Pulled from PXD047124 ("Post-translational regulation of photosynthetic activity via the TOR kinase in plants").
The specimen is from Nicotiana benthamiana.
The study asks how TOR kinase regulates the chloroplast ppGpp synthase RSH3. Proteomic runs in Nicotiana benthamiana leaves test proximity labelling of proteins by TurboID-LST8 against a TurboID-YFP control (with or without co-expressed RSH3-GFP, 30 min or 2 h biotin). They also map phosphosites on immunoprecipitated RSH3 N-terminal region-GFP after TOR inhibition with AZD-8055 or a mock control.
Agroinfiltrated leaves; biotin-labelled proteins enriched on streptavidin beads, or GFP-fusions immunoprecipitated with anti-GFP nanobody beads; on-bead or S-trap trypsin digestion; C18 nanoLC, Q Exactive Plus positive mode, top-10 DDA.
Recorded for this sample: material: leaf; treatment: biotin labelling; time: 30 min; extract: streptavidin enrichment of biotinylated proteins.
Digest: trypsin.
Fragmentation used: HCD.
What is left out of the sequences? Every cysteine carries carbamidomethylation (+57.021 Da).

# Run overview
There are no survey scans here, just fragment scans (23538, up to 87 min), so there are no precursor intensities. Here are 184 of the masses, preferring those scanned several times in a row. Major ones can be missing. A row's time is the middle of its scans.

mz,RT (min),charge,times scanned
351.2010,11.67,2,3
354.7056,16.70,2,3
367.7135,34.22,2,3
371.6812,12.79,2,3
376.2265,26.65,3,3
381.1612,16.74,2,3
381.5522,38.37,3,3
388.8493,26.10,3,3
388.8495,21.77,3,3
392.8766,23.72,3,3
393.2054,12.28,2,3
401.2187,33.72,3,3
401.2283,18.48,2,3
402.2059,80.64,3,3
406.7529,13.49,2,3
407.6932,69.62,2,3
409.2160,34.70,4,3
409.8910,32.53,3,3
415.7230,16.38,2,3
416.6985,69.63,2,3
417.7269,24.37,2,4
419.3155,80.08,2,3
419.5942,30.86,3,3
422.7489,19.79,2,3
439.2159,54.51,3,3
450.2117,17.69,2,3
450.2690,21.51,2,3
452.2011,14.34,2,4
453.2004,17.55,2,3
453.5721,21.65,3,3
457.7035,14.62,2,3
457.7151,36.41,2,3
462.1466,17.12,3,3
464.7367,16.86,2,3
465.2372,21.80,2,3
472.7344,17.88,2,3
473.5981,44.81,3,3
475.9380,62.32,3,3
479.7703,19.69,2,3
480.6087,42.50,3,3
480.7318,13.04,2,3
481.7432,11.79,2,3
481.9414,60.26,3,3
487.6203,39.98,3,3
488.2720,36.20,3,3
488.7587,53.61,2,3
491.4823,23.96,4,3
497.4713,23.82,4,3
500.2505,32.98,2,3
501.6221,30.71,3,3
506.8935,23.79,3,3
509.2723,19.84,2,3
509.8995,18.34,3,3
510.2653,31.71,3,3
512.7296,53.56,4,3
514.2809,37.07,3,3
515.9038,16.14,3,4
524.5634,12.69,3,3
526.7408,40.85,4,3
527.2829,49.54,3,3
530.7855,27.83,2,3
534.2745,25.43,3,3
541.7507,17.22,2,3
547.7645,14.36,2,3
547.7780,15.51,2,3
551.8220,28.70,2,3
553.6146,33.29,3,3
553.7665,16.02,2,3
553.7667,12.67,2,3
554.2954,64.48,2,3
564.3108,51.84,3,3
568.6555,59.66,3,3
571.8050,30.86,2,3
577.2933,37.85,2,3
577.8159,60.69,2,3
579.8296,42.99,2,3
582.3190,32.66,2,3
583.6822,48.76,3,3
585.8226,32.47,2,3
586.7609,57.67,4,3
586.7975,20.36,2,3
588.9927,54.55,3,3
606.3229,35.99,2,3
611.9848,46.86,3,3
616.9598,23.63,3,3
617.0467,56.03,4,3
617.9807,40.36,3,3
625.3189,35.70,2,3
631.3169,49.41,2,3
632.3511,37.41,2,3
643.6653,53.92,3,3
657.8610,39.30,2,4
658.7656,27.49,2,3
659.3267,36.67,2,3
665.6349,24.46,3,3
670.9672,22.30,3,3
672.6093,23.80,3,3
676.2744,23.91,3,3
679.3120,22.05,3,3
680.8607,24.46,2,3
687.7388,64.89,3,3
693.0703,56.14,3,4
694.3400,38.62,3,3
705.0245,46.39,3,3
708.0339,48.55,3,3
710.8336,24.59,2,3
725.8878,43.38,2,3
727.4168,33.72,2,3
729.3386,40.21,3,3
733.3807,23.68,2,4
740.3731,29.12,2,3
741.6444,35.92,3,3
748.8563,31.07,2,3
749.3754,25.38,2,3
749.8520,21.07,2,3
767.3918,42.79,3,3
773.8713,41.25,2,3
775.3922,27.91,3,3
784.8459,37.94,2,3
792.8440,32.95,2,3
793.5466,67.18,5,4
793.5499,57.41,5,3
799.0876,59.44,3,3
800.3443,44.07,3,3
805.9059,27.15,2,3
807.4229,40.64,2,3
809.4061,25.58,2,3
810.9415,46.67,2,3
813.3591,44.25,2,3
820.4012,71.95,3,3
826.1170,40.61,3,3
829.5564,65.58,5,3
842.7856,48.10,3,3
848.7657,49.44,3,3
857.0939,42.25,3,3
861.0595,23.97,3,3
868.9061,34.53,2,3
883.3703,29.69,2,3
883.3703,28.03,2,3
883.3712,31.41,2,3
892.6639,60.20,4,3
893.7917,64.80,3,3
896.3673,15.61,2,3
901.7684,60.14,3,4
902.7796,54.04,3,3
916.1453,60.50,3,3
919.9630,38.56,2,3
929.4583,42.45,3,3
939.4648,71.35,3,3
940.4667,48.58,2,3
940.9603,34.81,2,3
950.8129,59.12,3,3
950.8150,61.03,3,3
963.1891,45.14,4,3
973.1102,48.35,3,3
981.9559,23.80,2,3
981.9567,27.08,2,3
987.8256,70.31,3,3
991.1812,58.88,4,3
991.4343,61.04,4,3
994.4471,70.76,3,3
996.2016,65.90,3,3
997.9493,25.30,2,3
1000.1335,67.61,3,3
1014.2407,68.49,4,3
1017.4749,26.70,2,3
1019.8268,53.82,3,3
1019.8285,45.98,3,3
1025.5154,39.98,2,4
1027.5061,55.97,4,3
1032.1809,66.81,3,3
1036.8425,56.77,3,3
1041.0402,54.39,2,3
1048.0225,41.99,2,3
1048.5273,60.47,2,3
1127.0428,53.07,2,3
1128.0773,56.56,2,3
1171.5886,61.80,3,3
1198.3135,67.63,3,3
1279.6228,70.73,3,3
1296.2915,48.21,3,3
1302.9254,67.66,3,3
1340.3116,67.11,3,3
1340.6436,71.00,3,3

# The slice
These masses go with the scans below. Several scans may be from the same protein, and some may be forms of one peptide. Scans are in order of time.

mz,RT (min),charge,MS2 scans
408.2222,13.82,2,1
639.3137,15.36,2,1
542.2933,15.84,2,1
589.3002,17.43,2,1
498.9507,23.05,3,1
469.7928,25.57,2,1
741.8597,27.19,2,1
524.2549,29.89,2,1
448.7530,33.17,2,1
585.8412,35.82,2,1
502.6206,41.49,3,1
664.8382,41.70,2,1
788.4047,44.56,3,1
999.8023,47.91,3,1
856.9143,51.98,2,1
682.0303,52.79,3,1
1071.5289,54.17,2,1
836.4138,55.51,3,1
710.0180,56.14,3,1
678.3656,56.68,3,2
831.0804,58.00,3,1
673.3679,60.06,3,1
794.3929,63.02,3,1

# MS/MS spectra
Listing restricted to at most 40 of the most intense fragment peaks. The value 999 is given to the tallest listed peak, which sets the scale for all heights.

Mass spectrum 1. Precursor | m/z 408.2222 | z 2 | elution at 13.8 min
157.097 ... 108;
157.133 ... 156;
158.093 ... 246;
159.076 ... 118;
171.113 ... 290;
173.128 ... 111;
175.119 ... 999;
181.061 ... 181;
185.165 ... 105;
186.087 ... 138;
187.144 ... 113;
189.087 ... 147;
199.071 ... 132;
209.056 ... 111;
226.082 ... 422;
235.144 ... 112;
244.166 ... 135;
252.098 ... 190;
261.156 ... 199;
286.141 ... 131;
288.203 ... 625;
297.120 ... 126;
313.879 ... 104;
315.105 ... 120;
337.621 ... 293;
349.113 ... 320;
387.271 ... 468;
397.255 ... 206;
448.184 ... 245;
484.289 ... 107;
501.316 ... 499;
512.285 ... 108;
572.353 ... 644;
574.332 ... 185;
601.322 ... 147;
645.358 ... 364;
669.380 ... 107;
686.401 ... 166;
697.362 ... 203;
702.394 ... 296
ID: ENANVLR (confidence 99%)
Source protein: Aldo-keto reductase (LOC104220783, A0A1U7VYH2, Nicotiana sylvestris)
Identified fragments:
- 158.093: y1-NH3
- 175.119: y1
- 186.087: NA internal
- 226.082: b2-H2O
- 288.203: y2
- 297.120: b3-H2O
- 387.271: y3
- 484.289: y4-NH3
- 501.316: y4
- 572.353: y5
- 686.401: y6

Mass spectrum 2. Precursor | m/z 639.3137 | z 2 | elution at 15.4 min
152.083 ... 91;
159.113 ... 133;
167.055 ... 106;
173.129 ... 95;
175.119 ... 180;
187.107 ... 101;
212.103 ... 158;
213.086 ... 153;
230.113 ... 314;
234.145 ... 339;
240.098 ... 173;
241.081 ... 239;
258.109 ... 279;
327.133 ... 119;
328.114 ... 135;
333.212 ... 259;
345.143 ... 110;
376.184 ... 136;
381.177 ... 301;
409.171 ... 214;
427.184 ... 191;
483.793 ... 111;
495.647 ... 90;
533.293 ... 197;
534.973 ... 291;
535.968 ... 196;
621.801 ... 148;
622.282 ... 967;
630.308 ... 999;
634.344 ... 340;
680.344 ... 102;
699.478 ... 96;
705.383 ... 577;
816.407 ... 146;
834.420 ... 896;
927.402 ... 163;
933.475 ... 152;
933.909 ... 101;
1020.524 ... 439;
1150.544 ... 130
ID: QESVEATAEVSK (confidence 99%)
Source protein: 26S proteasome non-ATPase regulatory subunit 2 homolog (LOC104213961, A0A1U7VA32, Nicotiana sylvestris)
Identified fragments:
- 159.113: SV-CO internal
- 187.107: SV internal
- 230.113: a2
- 234.145: y2
- 240.098: b2-H2O
- 241.081: b2-NH3
- 258.109: b2
- 327.133: b3-H2O
- 328.114: b3-NH3
- 333.212: y3
- 345.143: b3
- 427.184: b4-NH3
- 533.293: y5
- 630.308: prec-H2O^2
- 634.344: y6
- 705.383: y7
- 816.407: y8-H2O
- 834.420: y8
- 927.402: b9-H2O
- 933.475: y9
- 1020.524: y10

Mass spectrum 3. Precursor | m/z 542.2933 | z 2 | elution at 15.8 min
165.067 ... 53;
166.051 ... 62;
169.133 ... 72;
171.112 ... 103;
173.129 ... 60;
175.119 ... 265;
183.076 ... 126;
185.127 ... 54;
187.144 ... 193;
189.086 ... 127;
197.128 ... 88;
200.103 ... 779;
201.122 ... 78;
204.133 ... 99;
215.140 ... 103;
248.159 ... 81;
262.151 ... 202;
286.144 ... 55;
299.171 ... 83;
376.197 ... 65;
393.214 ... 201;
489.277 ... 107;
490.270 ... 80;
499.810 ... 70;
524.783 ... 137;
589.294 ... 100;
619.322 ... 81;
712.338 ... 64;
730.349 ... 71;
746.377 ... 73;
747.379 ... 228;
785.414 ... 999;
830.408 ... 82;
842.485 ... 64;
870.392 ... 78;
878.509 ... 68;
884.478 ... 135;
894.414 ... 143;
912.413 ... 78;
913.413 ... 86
ID: AQVPVTSPER (confidence 65%); or another sequence or form (confidence 35%)
Source protein: Probable plastid-lipid-associated protein 10, chloroplastic isoform X1 (LOC107812158, A0A1S4BV23, Nicotiana tabacum), if the peptide is right
Identified fragments:
- 169.133: VP-CO internal
- 173.129: VT-CO internal
- 175.119: y1
- 183.076: b2-NH3
- 189.086: TS internal
- 197.128: VP internal
- 200.103: b2
- 201.122: VT internal
- 286.144: y5-H2O^2
- 299.171: b3
- 393.214: y7^2
- 589.294: y5
- 785.414: y7
- 884.478: y8

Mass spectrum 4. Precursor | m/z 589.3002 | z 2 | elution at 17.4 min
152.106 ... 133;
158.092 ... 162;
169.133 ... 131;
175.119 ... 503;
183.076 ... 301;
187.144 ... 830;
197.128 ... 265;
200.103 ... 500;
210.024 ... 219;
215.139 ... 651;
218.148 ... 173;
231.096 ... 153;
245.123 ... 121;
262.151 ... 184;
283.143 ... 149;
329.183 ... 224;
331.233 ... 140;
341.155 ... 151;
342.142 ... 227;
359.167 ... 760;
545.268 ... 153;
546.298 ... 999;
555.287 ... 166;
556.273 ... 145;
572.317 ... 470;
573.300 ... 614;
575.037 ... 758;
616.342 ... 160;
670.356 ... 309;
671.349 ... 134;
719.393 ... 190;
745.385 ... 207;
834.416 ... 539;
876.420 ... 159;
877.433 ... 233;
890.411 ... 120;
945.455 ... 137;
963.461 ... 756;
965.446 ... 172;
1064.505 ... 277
ID: LTEDESTALAK (confidence 99%)
Source protein: Red chlorophyll catabolite reductase, chloroplastic (LOC104239946, A0A1U7Y2K2, Nicotiana sylvestris)
Identified fragments:
- 187.144: a2
- 197.128: b2-H2O
- 215.139: b2
- 218.148: y2
- 331.233: y3
- 719.393: y7
- 834.416: y8
- 945.455: y9-H2O
- 963.461: y9
- 1064.505: y10

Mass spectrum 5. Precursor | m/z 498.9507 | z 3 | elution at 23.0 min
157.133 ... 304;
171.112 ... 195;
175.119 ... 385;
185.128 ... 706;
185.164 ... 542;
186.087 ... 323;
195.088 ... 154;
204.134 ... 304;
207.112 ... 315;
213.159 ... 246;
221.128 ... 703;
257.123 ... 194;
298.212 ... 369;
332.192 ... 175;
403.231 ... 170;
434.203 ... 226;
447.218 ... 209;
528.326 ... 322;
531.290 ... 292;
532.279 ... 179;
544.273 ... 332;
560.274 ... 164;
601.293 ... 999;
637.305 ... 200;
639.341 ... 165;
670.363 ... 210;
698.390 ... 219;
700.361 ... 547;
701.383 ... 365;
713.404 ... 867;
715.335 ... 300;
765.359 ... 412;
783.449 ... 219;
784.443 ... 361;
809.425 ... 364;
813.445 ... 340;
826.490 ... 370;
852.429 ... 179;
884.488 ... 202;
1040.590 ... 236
ID: VGQAVDVIGQAGRPK (confidence 90%)
Source protein: 26S proteasome non-ATPase regulatory subunit 2 homolog (LOC104213961, A0A1U7VA32, Nicotiana sylvestris)
Identified fragments:
- 528.326: y5
- 698.390: y14^2
- 713.404: y7
- 826.490: y8
- 1040.590: y10

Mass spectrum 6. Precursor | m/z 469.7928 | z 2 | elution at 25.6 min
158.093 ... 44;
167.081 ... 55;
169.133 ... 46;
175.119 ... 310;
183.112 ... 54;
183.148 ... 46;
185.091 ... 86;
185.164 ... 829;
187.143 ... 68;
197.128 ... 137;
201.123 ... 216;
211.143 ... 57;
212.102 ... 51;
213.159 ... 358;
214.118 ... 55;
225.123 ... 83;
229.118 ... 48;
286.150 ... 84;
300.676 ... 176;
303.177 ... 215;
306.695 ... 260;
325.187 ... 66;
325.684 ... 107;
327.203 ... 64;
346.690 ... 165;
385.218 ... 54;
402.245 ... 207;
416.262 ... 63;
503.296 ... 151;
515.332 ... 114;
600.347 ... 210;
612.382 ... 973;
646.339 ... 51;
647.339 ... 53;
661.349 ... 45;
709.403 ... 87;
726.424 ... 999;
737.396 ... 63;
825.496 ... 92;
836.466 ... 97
ID: LVNPLVQR (confidence 99%)
Source protein: Transmembrane protein 33 homolog (LOC104224629, A0A1U7W3J0, Nicotiana sylvestris)
Identified fragments:
- 158.093: y1-NH3
- 175.119: y1
- 183.148: PL-CO internal
- 185.164: a2
- 211.143: PL internal
- 212.102: NP internal
- 213.159: b2
- 214.118: VN internal
- 286.150: y2-NH3
- 303.177: y2
- 306.695: y5^2
- 325.187: NPL internal
- 327.203: b3
- 385.218: y3-NH3
- 402.245: y3
- 515.332: y4
- 612.382: y5
- 709.403: y6-NH3
- 726.424: y6
- 825.496: y7

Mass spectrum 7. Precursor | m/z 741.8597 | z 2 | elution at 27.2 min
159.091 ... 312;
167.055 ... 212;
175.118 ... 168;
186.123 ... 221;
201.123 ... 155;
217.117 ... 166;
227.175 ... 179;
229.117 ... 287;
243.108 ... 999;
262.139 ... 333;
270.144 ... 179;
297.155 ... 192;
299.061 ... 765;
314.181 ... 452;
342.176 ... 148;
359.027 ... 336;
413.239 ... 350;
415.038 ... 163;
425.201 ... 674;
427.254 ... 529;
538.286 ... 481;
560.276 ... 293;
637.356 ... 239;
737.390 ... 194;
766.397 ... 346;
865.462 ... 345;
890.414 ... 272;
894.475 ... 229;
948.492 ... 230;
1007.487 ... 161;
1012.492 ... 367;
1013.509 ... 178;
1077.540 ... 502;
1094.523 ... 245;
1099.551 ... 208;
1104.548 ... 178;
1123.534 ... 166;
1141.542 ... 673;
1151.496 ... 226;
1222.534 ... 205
ID: AGNVEM[+15.9949]VEVIYDK (confidence 99%)
Source protein: 29 kDa ribonucleoprotein A, chloroplastic (Q08935, Nicotiana sylvestris)
Identified fragments:
- 243.108: b3
- 262.139: y2
- 314.181: a4
- 342.176: b4
- 425.201: y3
- 538.286: y4
- 637.356: y5
- 766.397: y6
- 865.462: y7
- 1012.492: y8
- 1077.540: y9-CH4SO
- 1123.534: y9-H2O
- 1141.542: y9

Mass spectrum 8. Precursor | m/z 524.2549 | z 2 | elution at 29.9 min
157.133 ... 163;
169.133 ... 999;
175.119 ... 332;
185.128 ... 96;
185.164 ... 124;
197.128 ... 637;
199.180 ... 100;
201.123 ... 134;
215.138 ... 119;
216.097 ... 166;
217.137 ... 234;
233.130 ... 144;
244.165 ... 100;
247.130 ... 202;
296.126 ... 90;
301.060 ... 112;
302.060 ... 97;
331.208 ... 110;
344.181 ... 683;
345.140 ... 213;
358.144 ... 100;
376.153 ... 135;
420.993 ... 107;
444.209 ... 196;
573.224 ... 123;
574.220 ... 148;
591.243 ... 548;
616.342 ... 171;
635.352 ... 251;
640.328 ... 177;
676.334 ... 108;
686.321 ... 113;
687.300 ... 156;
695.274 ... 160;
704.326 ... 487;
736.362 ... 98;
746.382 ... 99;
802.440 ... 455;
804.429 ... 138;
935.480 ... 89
ID: TNEVM[+15.9949]IPVE (confidence 99%)
Source protein: Heme-binding-like protein At3g10130, chloroplastic (LOC107802215, A0A1S4AX09, Nicotiana tabacum)
Identified fragments:
- 216.097: b2
- 247.130: y2
- 344.181: y3
- 345.140: b3
- 358.144: EVM[+15.9949]-H2O internal
- 376.153: EVM[+15.9949] internal
- 444.209: b4
- 574.220: b5-NH3
- 591.243: b5
- 640.328: b6-CH4SO
- 676.334: a6
- 686.321: b6-H2O
- 687.300: b6-NH3
- 704.326: b6

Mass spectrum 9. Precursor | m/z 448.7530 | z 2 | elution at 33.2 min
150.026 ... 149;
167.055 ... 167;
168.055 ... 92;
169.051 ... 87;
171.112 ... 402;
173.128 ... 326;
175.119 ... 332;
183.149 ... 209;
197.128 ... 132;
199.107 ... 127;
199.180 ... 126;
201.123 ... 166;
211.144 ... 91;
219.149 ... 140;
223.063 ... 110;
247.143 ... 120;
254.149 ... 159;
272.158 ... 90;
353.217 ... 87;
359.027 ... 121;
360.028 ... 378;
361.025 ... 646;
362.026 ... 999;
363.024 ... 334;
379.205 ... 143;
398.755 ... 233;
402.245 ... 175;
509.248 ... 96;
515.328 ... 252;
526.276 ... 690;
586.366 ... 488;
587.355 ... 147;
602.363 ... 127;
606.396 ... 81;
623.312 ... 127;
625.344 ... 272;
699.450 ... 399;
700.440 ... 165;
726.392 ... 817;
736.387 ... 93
ID: AVTVFGFR (confidence 99%)
Source protein: a variant or close relative of Glyceraldehyde-3-phosphate dehydrogenase, cytosolic (GAPC, P09094, Nicotiana tabacum)
Identified fragments:
- 171.112: b2
- 175.119: y1
- 254.149: b3-H2O
- 272.158: b3
- 353.217: b4-H2O
- 379.205: y3
- 509.248: y4-NH3
- 526.276: y4
- 625.344: y5
- 726.392: y6

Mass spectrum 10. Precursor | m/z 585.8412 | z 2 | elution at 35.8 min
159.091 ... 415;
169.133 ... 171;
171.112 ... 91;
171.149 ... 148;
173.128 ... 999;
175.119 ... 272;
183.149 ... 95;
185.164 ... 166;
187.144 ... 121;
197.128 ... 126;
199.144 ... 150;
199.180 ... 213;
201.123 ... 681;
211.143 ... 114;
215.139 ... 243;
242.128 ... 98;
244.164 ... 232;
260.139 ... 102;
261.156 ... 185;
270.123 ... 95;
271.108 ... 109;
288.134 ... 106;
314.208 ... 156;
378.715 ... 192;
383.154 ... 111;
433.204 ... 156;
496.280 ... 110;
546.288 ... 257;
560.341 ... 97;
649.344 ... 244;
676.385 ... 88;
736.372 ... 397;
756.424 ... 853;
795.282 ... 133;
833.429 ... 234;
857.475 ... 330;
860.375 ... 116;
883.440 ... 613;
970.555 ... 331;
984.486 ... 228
ID: SILTPILGDNK (confidence 99%)
Source protein: 26S proteasome non-ATPase regulatory subunit 2 homolog (LOC104213961, A0A1U7VA32, Nicotiana sylvestris)
Identified fragments:
- 171.112: LG internal
- 173.128: a2
- 183.149: PI-CO internal
- 187.144: LT-CO internal
- 197.128: LT-H2O internal
- 201.123: b2
- 211.143: PI internal
- 215.139: LT internal
- 261.156: y2
- 314.208: b3
- 378.715: y7^2
- 433.204: y4
- 496.280: PILGD internal
- 546.288: y5
- 756.424: y7
- 857.475: y8
- 970.555: y9

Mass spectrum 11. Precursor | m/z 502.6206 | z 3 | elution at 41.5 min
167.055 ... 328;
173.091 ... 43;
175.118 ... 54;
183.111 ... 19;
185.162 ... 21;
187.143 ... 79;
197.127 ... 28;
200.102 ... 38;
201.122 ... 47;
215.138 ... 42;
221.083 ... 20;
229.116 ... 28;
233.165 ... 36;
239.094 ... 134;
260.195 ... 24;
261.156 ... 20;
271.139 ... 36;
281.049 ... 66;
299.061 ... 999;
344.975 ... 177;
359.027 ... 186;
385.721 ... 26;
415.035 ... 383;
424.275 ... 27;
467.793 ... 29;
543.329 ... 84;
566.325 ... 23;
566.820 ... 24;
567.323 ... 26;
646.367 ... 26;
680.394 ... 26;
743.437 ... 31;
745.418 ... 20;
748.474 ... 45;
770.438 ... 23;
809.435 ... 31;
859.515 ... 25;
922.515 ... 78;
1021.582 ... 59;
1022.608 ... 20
ID: ITAAQVLEHPWLK (confidence 99%)
Source protein: non-specific serine/threonine protein kinase (LOC104244774, A0A1U7Y9E9, Nicotiana sylvestris)
Identified fragments:
- 187.143: a2
- 197.127: b2-H2O
- 215.138: b2
- 260.195: y2
- 543.329: y4
- 566.325: b6-H2O
- 566.820: y9-NH3^2
- 567.323: b6-NH3
- 646.367: y11^2
- 680.394: y5
- 809.435: y6
- 922.515: y7
- 1021.582: y8

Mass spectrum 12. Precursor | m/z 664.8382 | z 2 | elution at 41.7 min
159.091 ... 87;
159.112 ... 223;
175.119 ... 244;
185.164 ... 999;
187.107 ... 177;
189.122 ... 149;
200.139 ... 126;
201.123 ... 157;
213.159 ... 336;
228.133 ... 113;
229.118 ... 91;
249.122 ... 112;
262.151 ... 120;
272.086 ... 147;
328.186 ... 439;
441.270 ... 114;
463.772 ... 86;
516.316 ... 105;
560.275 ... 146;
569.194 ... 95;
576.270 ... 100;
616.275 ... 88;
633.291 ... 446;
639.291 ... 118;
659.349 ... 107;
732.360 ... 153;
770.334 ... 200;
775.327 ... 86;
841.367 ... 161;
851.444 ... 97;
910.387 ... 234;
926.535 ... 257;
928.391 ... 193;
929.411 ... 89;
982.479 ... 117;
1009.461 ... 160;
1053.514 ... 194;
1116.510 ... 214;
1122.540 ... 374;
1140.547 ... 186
ID: VIDLICHMASVA (confidence 99%)
Source protein: Glyceraldehyde-3-phosphate dehydrogenase, cytosolic (GAPC, P09094, Nicotiana tabacum)
Identified fragments:
- 159.112: SV-CO internal
- 185.164: a2
- 187.107: SV internal
- 189.122: y2
- 201.123: ID-CO internal
- 213.159: b2
- 229.118: ID internal
- 328.186: b3
- 441.270: b4
- 775.327: y7
- 851.444: b7
- 982.479: b8
- 1053.514: b9
- 1116.510: y10
- 1122.540: b10-H2O
- 1140.547: b10

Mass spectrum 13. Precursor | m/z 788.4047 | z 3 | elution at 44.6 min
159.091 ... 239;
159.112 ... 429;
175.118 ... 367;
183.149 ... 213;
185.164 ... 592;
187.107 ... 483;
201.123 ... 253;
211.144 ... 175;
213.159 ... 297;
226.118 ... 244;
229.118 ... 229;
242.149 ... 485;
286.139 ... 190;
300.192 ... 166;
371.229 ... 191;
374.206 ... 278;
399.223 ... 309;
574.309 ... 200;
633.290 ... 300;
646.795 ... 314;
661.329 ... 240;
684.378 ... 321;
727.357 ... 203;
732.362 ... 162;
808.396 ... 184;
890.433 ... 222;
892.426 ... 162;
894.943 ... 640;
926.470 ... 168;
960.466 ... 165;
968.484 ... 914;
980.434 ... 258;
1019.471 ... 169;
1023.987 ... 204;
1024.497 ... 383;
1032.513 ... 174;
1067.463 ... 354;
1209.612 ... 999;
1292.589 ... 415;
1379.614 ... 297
ID: VEGLVPIYISPQSGDFSGDNIR (confidence 90%)
Source protein: alpha-1,2-Mannosidase (LOC104249918, A0A1U7Z042, Nicotiana sylvestris)
Identified fragments:
- 175.118: y1
- 201.123: a2
- 229.118: b2
- 286.139: b3
- 371.229: a4
- 374.206: PIY internal
- 399.223: b4
- 646.795: y12^2
- 661.329: y6
- 808.396: y7
- 980.434: y9
- 1067.463: y10
- 1292.589: y12
- 1379.614: y13

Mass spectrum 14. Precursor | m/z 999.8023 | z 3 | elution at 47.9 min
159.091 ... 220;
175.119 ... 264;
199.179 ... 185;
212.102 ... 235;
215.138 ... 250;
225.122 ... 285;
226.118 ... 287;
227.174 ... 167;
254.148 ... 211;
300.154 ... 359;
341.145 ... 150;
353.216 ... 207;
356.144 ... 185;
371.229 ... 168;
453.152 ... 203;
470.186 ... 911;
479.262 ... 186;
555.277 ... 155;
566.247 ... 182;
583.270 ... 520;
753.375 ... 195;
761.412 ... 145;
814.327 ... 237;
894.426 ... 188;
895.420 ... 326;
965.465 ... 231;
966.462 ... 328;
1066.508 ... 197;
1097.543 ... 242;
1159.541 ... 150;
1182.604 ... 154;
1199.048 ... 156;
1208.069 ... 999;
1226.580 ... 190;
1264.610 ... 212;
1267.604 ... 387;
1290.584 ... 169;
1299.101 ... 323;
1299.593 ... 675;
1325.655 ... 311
ID: NPEEIPWGETGADYIVESTGVFTDKDK (confidence 90%)
Source protein: a variant or close relative of Glyceraldehyde-3-phosphate dehydrogenase, cytosolic (GAPC, P09094, Nicotiana tabacum)
Identified fragments:
- 159.091: Imm-W
- 212.102: b2
- 341.145: b3
- 356.144: PEE internal
- 470.186: b4
- 555.277: a5
- 566.247: b5-NH3
- 583.270: b5
- 753.375: y6
- 1066.508: y20^2
- 1097.543: y10
- 1159.541: y21^2
- 1208.069: y22^2
- 1226.580: y11
- 1264.610: y23^2
- 1325.655: y12

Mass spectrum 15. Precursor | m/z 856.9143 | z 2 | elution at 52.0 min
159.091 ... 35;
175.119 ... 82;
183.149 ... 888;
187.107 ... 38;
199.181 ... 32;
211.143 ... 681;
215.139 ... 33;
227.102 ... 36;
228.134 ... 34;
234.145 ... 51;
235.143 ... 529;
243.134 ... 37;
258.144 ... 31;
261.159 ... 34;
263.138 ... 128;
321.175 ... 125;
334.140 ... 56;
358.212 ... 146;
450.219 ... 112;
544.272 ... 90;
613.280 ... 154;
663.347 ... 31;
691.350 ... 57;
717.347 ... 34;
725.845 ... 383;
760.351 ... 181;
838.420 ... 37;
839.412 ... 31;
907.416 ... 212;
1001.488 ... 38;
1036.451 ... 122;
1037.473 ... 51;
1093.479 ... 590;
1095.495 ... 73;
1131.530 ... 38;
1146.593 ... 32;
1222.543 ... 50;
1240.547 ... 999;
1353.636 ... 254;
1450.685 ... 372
ID: YVPLFGEFFYESSK (confidence 99%)
Source protein: Aldo-keto reductase (LOC104220783, A0A1U7VYH2, Nicotiana sylvestris)
Identified fragments:
- 183.149: PL-CO internal
- 211.143: PL internal
- 234.145: y2
- 235.143: a2
- 261.159: LF internal
- 263.138: b2
- 321.175: y3
- 334.140: FGE internal
- 358.212: PLF internal
- 450.219: y4
- 544.272: PLFGE internal
- 613.280: y5
- 725.845: y12^2
- 760.351: y6
- 907.416: y7
- 1036.451: y8
- 1093.479: y9
- 1222.543: y10-H2O
- 1240.547: y10
- 1353.636: y11
- 1450.685: y12

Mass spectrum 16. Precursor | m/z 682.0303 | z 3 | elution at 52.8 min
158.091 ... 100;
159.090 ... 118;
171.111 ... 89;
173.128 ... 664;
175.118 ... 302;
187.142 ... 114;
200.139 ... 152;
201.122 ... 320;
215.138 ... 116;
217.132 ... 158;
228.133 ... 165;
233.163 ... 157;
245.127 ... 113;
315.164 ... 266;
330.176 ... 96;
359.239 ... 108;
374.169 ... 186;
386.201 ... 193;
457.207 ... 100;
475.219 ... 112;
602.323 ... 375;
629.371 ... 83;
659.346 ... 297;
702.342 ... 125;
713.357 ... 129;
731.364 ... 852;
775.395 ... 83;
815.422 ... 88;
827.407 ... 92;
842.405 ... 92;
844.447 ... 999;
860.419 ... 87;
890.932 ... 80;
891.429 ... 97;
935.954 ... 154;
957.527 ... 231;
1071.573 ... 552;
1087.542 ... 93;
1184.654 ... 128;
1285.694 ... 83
ID: SLNAPFETINILENEALR (confidence 99%)
Source protein: Monothiol glutaredoxin-S7, chloroplastic (LOC104228894, A0A1U7WMD1, Nicotiana sylvestris)
Identified fragments:
- 158.091: y1-NH3
- 173.128: a2
- 175.118: y1
- 187.142: TI-CO internal
- 200.139: LN-CO internal
- 201.122: b2
- 215.138: TI internal
- 217.132: PF-CO internal
- 228.133: LN internal
- 245.127: PF internal
- 315.164: b3
- 359.239: y3
- 374.169: PFE internal
- 386.201: b4
- 475.219: PFET internal
- 602.323: y5
- 702.342: PFETIN internal
- 713.357: y6-H2O
- 731.364: y6
- 842.405: b8-H2O
- 844.447: y7
- 860.419: b8
- 957.527: y8
- 1071.573: y9
- 1087.542: b10
- 1184.654: y10
- 1285.694: y11

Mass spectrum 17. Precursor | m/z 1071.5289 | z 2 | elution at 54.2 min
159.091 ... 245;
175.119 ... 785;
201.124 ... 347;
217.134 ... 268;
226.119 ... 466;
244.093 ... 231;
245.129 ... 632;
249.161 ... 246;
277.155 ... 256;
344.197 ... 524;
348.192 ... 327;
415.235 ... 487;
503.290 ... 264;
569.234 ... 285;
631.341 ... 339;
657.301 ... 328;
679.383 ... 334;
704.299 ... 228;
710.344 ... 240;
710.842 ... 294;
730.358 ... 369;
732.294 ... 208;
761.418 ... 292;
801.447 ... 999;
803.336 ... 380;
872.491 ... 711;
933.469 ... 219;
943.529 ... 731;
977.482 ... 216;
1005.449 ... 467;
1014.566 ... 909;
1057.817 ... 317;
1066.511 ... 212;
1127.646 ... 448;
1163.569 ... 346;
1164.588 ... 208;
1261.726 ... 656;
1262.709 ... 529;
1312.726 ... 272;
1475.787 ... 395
ID: no reliable match

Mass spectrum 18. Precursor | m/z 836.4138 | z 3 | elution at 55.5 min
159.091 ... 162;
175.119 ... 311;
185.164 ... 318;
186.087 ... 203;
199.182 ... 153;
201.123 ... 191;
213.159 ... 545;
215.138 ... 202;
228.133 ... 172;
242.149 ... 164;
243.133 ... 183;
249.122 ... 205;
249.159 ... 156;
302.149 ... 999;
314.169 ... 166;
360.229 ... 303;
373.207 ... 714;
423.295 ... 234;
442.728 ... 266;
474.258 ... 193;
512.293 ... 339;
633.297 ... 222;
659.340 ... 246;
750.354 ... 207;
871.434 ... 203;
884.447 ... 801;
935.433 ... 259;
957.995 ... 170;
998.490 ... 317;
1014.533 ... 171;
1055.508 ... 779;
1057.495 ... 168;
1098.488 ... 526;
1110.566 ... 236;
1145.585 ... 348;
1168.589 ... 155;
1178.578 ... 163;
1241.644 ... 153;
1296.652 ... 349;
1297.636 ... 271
ID: DGGFM[+15.9949]LLANYIGALGNPQNAKPET (confidence 90%)
Source protein: Heme-binding-like protein At3g10130, chloroplastic (LOC107802215, A0A1S4AX09, Nicotiana tabacum)
Identified fragments:
- 242.149: IGA internal
- 442.728: y8^2
- 474.258: y4
- 659.340: y6
- 750.354: b7
- 871.434: b9-CH4SO
- 884.447: y8
- 935.433: b9
- 998.490: y9
- 1055.508: y10
- 1098.488: b10
- 1168.589: y11
- 1296.652: y13

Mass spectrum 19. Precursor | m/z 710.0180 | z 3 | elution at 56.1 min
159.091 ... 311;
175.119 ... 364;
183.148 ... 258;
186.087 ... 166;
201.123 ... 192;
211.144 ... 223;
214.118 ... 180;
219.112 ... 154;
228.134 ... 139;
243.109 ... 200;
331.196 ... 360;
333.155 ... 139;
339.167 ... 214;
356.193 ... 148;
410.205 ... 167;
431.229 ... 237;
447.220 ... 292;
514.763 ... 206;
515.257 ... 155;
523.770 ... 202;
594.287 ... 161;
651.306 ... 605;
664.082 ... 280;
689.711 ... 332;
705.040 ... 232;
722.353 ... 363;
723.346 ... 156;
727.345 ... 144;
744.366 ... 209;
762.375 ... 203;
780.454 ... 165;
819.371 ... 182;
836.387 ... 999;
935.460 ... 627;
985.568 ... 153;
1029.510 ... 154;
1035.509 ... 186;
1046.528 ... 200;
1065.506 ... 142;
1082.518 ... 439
ID: QNLASTFVNAFVNAGFGQDK (confidence 99%)
Source protein: a variant or close relative of 26S proteasome non-ATPase regulatory subunit 2 homolog (LOC104213961, A0A1U7VA32, Nicotiana sylvestris)
Identified fragments:
- 186.087: NA internal
- 214.118: VN internal
- 219.112: AF internal
- 228.134: NL internal
- 243.109: b2
- 333.155: NAF internal
- 339.167: b3-NH3
- 356.193: b3
- 410.205: b4-NH3
- 447.220: y4
- 594.287: y5
- 651.306: y6
- 722.353: y7
- 744.366: b7-H2O
- 762.375: b7
- 819.371: y8-NH3
- 836.387: y8
- 935.460: y9
- 1029.510: b10-NH3
- 1046.528: b10
- 1065.506: y10-NH3
- 1082.518: y10

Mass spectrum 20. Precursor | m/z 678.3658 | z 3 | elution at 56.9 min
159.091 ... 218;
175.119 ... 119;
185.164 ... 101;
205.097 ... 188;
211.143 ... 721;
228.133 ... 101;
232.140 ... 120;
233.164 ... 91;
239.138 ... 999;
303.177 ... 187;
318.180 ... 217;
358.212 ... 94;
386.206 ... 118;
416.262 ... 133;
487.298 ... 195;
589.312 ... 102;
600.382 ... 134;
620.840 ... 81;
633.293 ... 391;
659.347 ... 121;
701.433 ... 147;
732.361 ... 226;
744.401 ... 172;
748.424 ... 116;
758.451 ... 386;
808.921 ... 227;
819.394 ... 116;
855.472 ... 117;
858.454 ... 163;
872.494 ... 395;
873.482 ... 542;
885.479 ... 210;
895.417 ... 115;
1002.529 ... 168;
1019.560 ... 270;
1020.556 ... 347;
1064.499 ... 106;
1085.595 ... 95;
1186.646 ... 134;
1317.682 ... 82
ID: FGIVEGLMTTVHSLTATQK (confidence 50%); or FGIVEGLMTTVHSITATQK (confidence 50%)
Source protein: Glyceraldehyde-3-phosphate dehydrogenase, cytosolic (GAPC, P09094, Nicotiana tabacum)
Identified fragments for the leading candidate:
- 205.097: b2
- 318.180: b3
- 358.212: y3-H2O
- 659.347: y12^2
- 744.401: y14^2
- 748.424: y7
- 808.921: y15^2
- 858.454: y16^2
- 885.479: y8
- 1085.595: y10
- 1186.646: y11
- 1317.682: y12

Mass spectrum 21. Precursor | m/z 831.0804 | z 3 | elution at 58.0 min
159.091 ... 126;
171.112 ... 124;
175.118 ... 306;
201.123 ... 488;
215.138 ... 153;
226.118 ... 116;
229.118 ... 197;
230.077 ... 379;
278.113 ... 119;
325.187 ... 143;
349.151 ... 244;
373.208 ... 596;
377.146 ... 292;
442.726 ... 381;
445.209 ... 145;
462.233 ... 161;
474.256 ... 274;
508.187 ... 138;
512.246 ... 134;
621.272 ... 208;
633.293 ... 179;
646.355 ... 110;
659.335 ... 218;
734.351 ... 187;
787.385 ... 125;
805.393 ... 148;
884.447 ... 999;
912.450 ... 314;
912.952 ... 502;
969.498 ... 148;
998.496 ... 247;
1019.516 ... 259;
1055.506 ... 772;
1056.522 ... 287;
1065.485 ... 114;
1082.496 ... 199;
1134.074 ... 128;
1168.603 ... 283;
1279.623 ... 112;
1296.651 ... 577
Relative to scan 18, this peptide measures about 16.00 Da lighter. Recurring here: scan 18's y4, y6, y8, y8^2, y9, y10, y11 and y13. Shifted by that mass: that scan's b7 to 734.351, b10 to 1082.496.
ID: DGGFMLLANYIGALGNPQNAKPET (confidence 99%)
Source protein: Heme-binding-like protein At3g10130, chloroplastic (LOC107802215, A0A1S4AX09, Nicotiana tabacum)
Identified fragments:
- 171.112: IG internal
- 226.118: PQ internal
- 229.118: y4-NH3^2
- 230.077: b3
- 278.113: NY internal
- 349.151: a4
- 377.146: b4
- 442.726: y8^2
- 462.233: LANY internal
- 474.256: y4
- 508.187: b5
- 621.272: b6
- 659.335: y6
- 734.351: b7
- 787.385: y7
- 805.393: b8
- 884.447: y8
- 998.496: y9
- 1055.506: y10
- 1082.496: b10
- 1168.603: y11
- 1279.623: y13-NH3
- 1296.651: y13

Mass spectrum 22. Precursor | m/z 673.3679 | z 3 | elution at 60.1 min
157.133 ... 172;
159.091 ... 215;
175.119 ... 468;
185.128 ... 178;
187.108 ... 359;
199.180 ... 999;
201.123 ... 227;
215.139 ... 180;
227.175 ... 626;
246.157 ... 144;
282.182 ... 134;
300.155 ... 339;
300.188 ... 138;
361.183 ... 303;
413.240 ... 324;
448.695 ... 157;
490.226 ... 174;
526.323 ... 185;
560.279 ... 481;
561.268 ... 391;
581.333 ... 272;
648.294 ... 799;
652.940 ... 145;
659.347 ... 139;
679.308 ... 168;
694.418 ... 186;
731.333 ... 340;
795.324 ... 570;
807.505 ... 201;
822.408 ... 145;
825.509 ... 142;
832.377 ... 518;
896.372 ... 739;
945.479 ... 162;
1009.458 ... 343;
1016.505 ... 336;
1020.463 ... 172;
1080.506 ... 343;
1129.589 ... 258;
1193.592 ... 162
ID: LLADILSVLALTM[+15.9949]SAEGER (confidence 99%)
Source protein: 26S proteasome non-ATPase regulatory subunit 2 homolog (LOC104213961, A0A1U7VA32, Nicotiana sylvestris)
Identified fragments:
- 157.133: LA-CO internal
- 175.119: y1
- 185.128: LA internal
- 187.108: SV internal
- 199.180: a2
- 201.123: LS internal
- 215.139: LT internal
- 227.175: b2
- 300.155: LAD internal
- 361.183: y3
- 413.240: b4
- 448.695: y8^2
- 490.226: y4
- 526.323: b5
- 561.268: y5
- 648.294: y6
- 731.333: y7-CH4SO
- 795.324: y7
- 807.505: b8-H2O
- 825.509: b8
- 832.377: y8-CH4SO
- 896.372: y8
- 1009.458: y9
- 1016.505: y10-CH4SO
- 1080.506: y10
- 1129.589: y11-CH4SO
- 1193.592: y11

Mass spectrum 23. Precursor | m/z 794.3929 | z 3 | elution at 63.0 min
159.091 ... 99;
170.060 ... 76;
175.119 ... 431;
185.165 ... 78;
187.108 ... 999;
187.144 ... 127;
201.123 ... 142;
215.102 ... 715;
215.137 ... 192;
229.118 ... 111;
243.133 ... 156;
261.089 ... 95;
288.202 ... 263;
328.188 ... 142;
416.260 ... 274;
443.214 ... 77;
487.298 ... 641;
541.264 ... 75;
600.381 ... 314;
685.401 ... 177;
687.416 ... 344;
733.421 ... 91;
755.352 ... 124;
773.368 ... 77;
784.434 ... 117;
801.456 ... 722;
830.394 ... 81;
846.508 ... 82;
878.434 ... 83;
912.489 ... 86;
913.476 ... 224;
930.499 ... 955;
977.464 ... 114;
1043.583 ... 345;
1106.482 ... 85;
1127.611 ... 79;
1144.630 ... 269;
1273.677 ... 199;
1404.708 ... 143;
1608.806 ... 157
ID: DVLDGSSVGFMETLENSLAQLR (confidence 99%)
Source protein: 2,3-bisphosphoglycerate-independent phosphoglycerate mutase (P35494, Nicotiana tabacum)
Identified fragments:
- 175.119: y1
- 187.108: a2
- 187.144: TL-CO internal
- 201.123: SL internal
- 215.102: b2
- 215.137: TL internal
- 229.118: LD internal
- 243.133: LE internal
- 261.089: ME internal
- 288.202: y2
- 328.188: b3
- 416.260: y3
- 443.214: b4
- 487.298: y4
- 600.381: y5
- 687.416: y6
- 755.352: b8-H2O
- 773.368: b8
- 784.434: y7-NH3
- 801.456: y7
- 830.394: b9
- 912.489: y8-H2O
- 913.476: y8-NH3
- 930.499: y8
- 977.464: b10
- 1043.583: y9
- 1127.611: y10-NH3
- 1144.630: y10
- 1273.677: y11
- 1404.708: y12
- 1608.806: y14

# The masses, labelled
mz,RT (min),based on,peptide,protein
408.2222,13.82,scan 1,ENANVLR,Aldo-keto reductase (A0A1U7VYH2)
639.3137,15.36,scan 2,QESVEATAEVSK,26S proteasome non-ATPase regulatory subunit 2 homolog (A0A1U7VA32)
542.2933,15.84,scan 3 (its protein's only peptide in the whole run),AQVPVTSPER (uncertain),"Probable plastid-lipid-associated protein 10, chloroplastic isoform X1 (A0A1S4BV23), if the peptide is right (rests on one peptide)"
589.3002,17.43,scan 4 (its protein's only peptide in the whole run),LTEDESTALAK,"Red chlorophyll catabolite reductase, chloroplastic (A0A1U7Y2K2) (rests on one peptide)"
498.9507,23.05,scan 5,VGQAVDVIGQAGRPK,26S proteasome non-ATPase regulatory subunit 2 homolog (A0A1U7VA32)
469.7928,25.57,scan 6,LVNPLVQR,Transmembrane protein 33 homolog (A0A1U7W3J0)
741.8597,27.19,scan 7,AGNVEM[+15.9949]VEVIYDK,"29 kDa ribonucleoprotein A, chloroplastic (Q08935)"
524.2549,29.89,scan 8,TNEVM[+15.9949]IPVE,"Heme-binding-like protein At3g10130, chloroplastic (A0A1S4AX09)"
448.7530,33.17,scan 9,AVTVFGFR,a variant or close relative of GAPC
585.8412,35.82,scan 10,SILTPILGDNK,26S proteasome non-ATPase regulatory subunit 2 homolog (A0A1U7VA32)
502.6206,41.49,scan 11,ITAAQVLEHPWLK,non-specific serine/threonine protein kinase (A0A1U7Y9E9)
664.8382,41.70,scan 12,VIDLICHMASVA,GAPC
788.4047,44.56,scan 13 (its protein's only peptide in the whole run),VEGLVPIYISPQSGDFSGDNIR,"alpha-1,2-Mannosidase (A0A1U7Z042) (rests on one peptide)"
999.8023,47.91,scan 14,NPEEIPWGETGADYIVESTGVFTDKDK,a variant or close relative of GAPC
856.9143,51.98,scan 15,YVPLFGEFFYESSK,Aldo-keto reductase (A0A1U7VYH2)
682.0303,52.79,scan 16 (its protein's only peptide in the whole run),SLNAPFETINILENEALR,"Monothiol glutaredoxin-S7, chloroplastic (A0A1U7WMD1) (rests on one peptide)"
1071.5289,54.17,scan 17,not assigned,-
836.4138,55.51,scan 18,DGGFM[+15.9949]LLANYIGALGNPQNAKPET,"Heme-binding-like protein At3g10130, chloroplastic (A0A1S4AX09)"
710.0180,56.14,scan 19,QNLASTFVNAFVNAGFGQDK,a variant or close relative of 26S proteasome non-ATPase regulatory subunit 2 homolog (A0A1U7VA32)
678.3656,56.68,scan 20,FGIVEGLMTTVHSLTATQK (I or L uncertain),GAPC
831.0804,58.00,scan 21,DGGFMLLANYIGALGNPQNAKPET,"Heme-binding-like protein At3g10130, chloroplastic (A0A1S4AX09)"
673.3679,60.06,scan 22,LLADILSVLALTM[+15.9949]SAEGER,26S proteasome non-ATPase regulatory subunit 2 homolog (A0A1U7VA32)
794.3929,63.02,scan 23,DVLDGSSVGFMETLENSLAQLR,"2,3-bisphosphoglycerate-independent phosphoglycerate mutase (P35494)"

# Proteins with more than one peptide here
- Scans 1 and 15: 2 peptides of Aldo-keto reductase (LOC104220783, A0A1U7VYH2, Nicotiana sylvestris). These scans cover residues 157-163 and 196-209 of its 415 residues.
- Scans 2, 5, 10, 19 and 22: 5 peptides of 26S proteasome non-ATPase regulatory subunit 2 homolog (LOC104213961, A0A1U7VA32, Nicotiana sylvestris) or of its close relatives.
- Scans 8, 18 and 21: 2 peptides of Heme-binding-like protein At3g10130, chloroplastic (LOC107802215, A0A1S4AX09, Nicotiana tabacum). These scans cover residues 49-72 and 191-199 of its 199 residues.
- Scans 9, 12, 14 and 20: 4 peptides of Glyceraldehyde-3-phosphate dehydrogenase, cytosolic (GAPC, P09094, Nicotiana tabacum) or of its close relatives.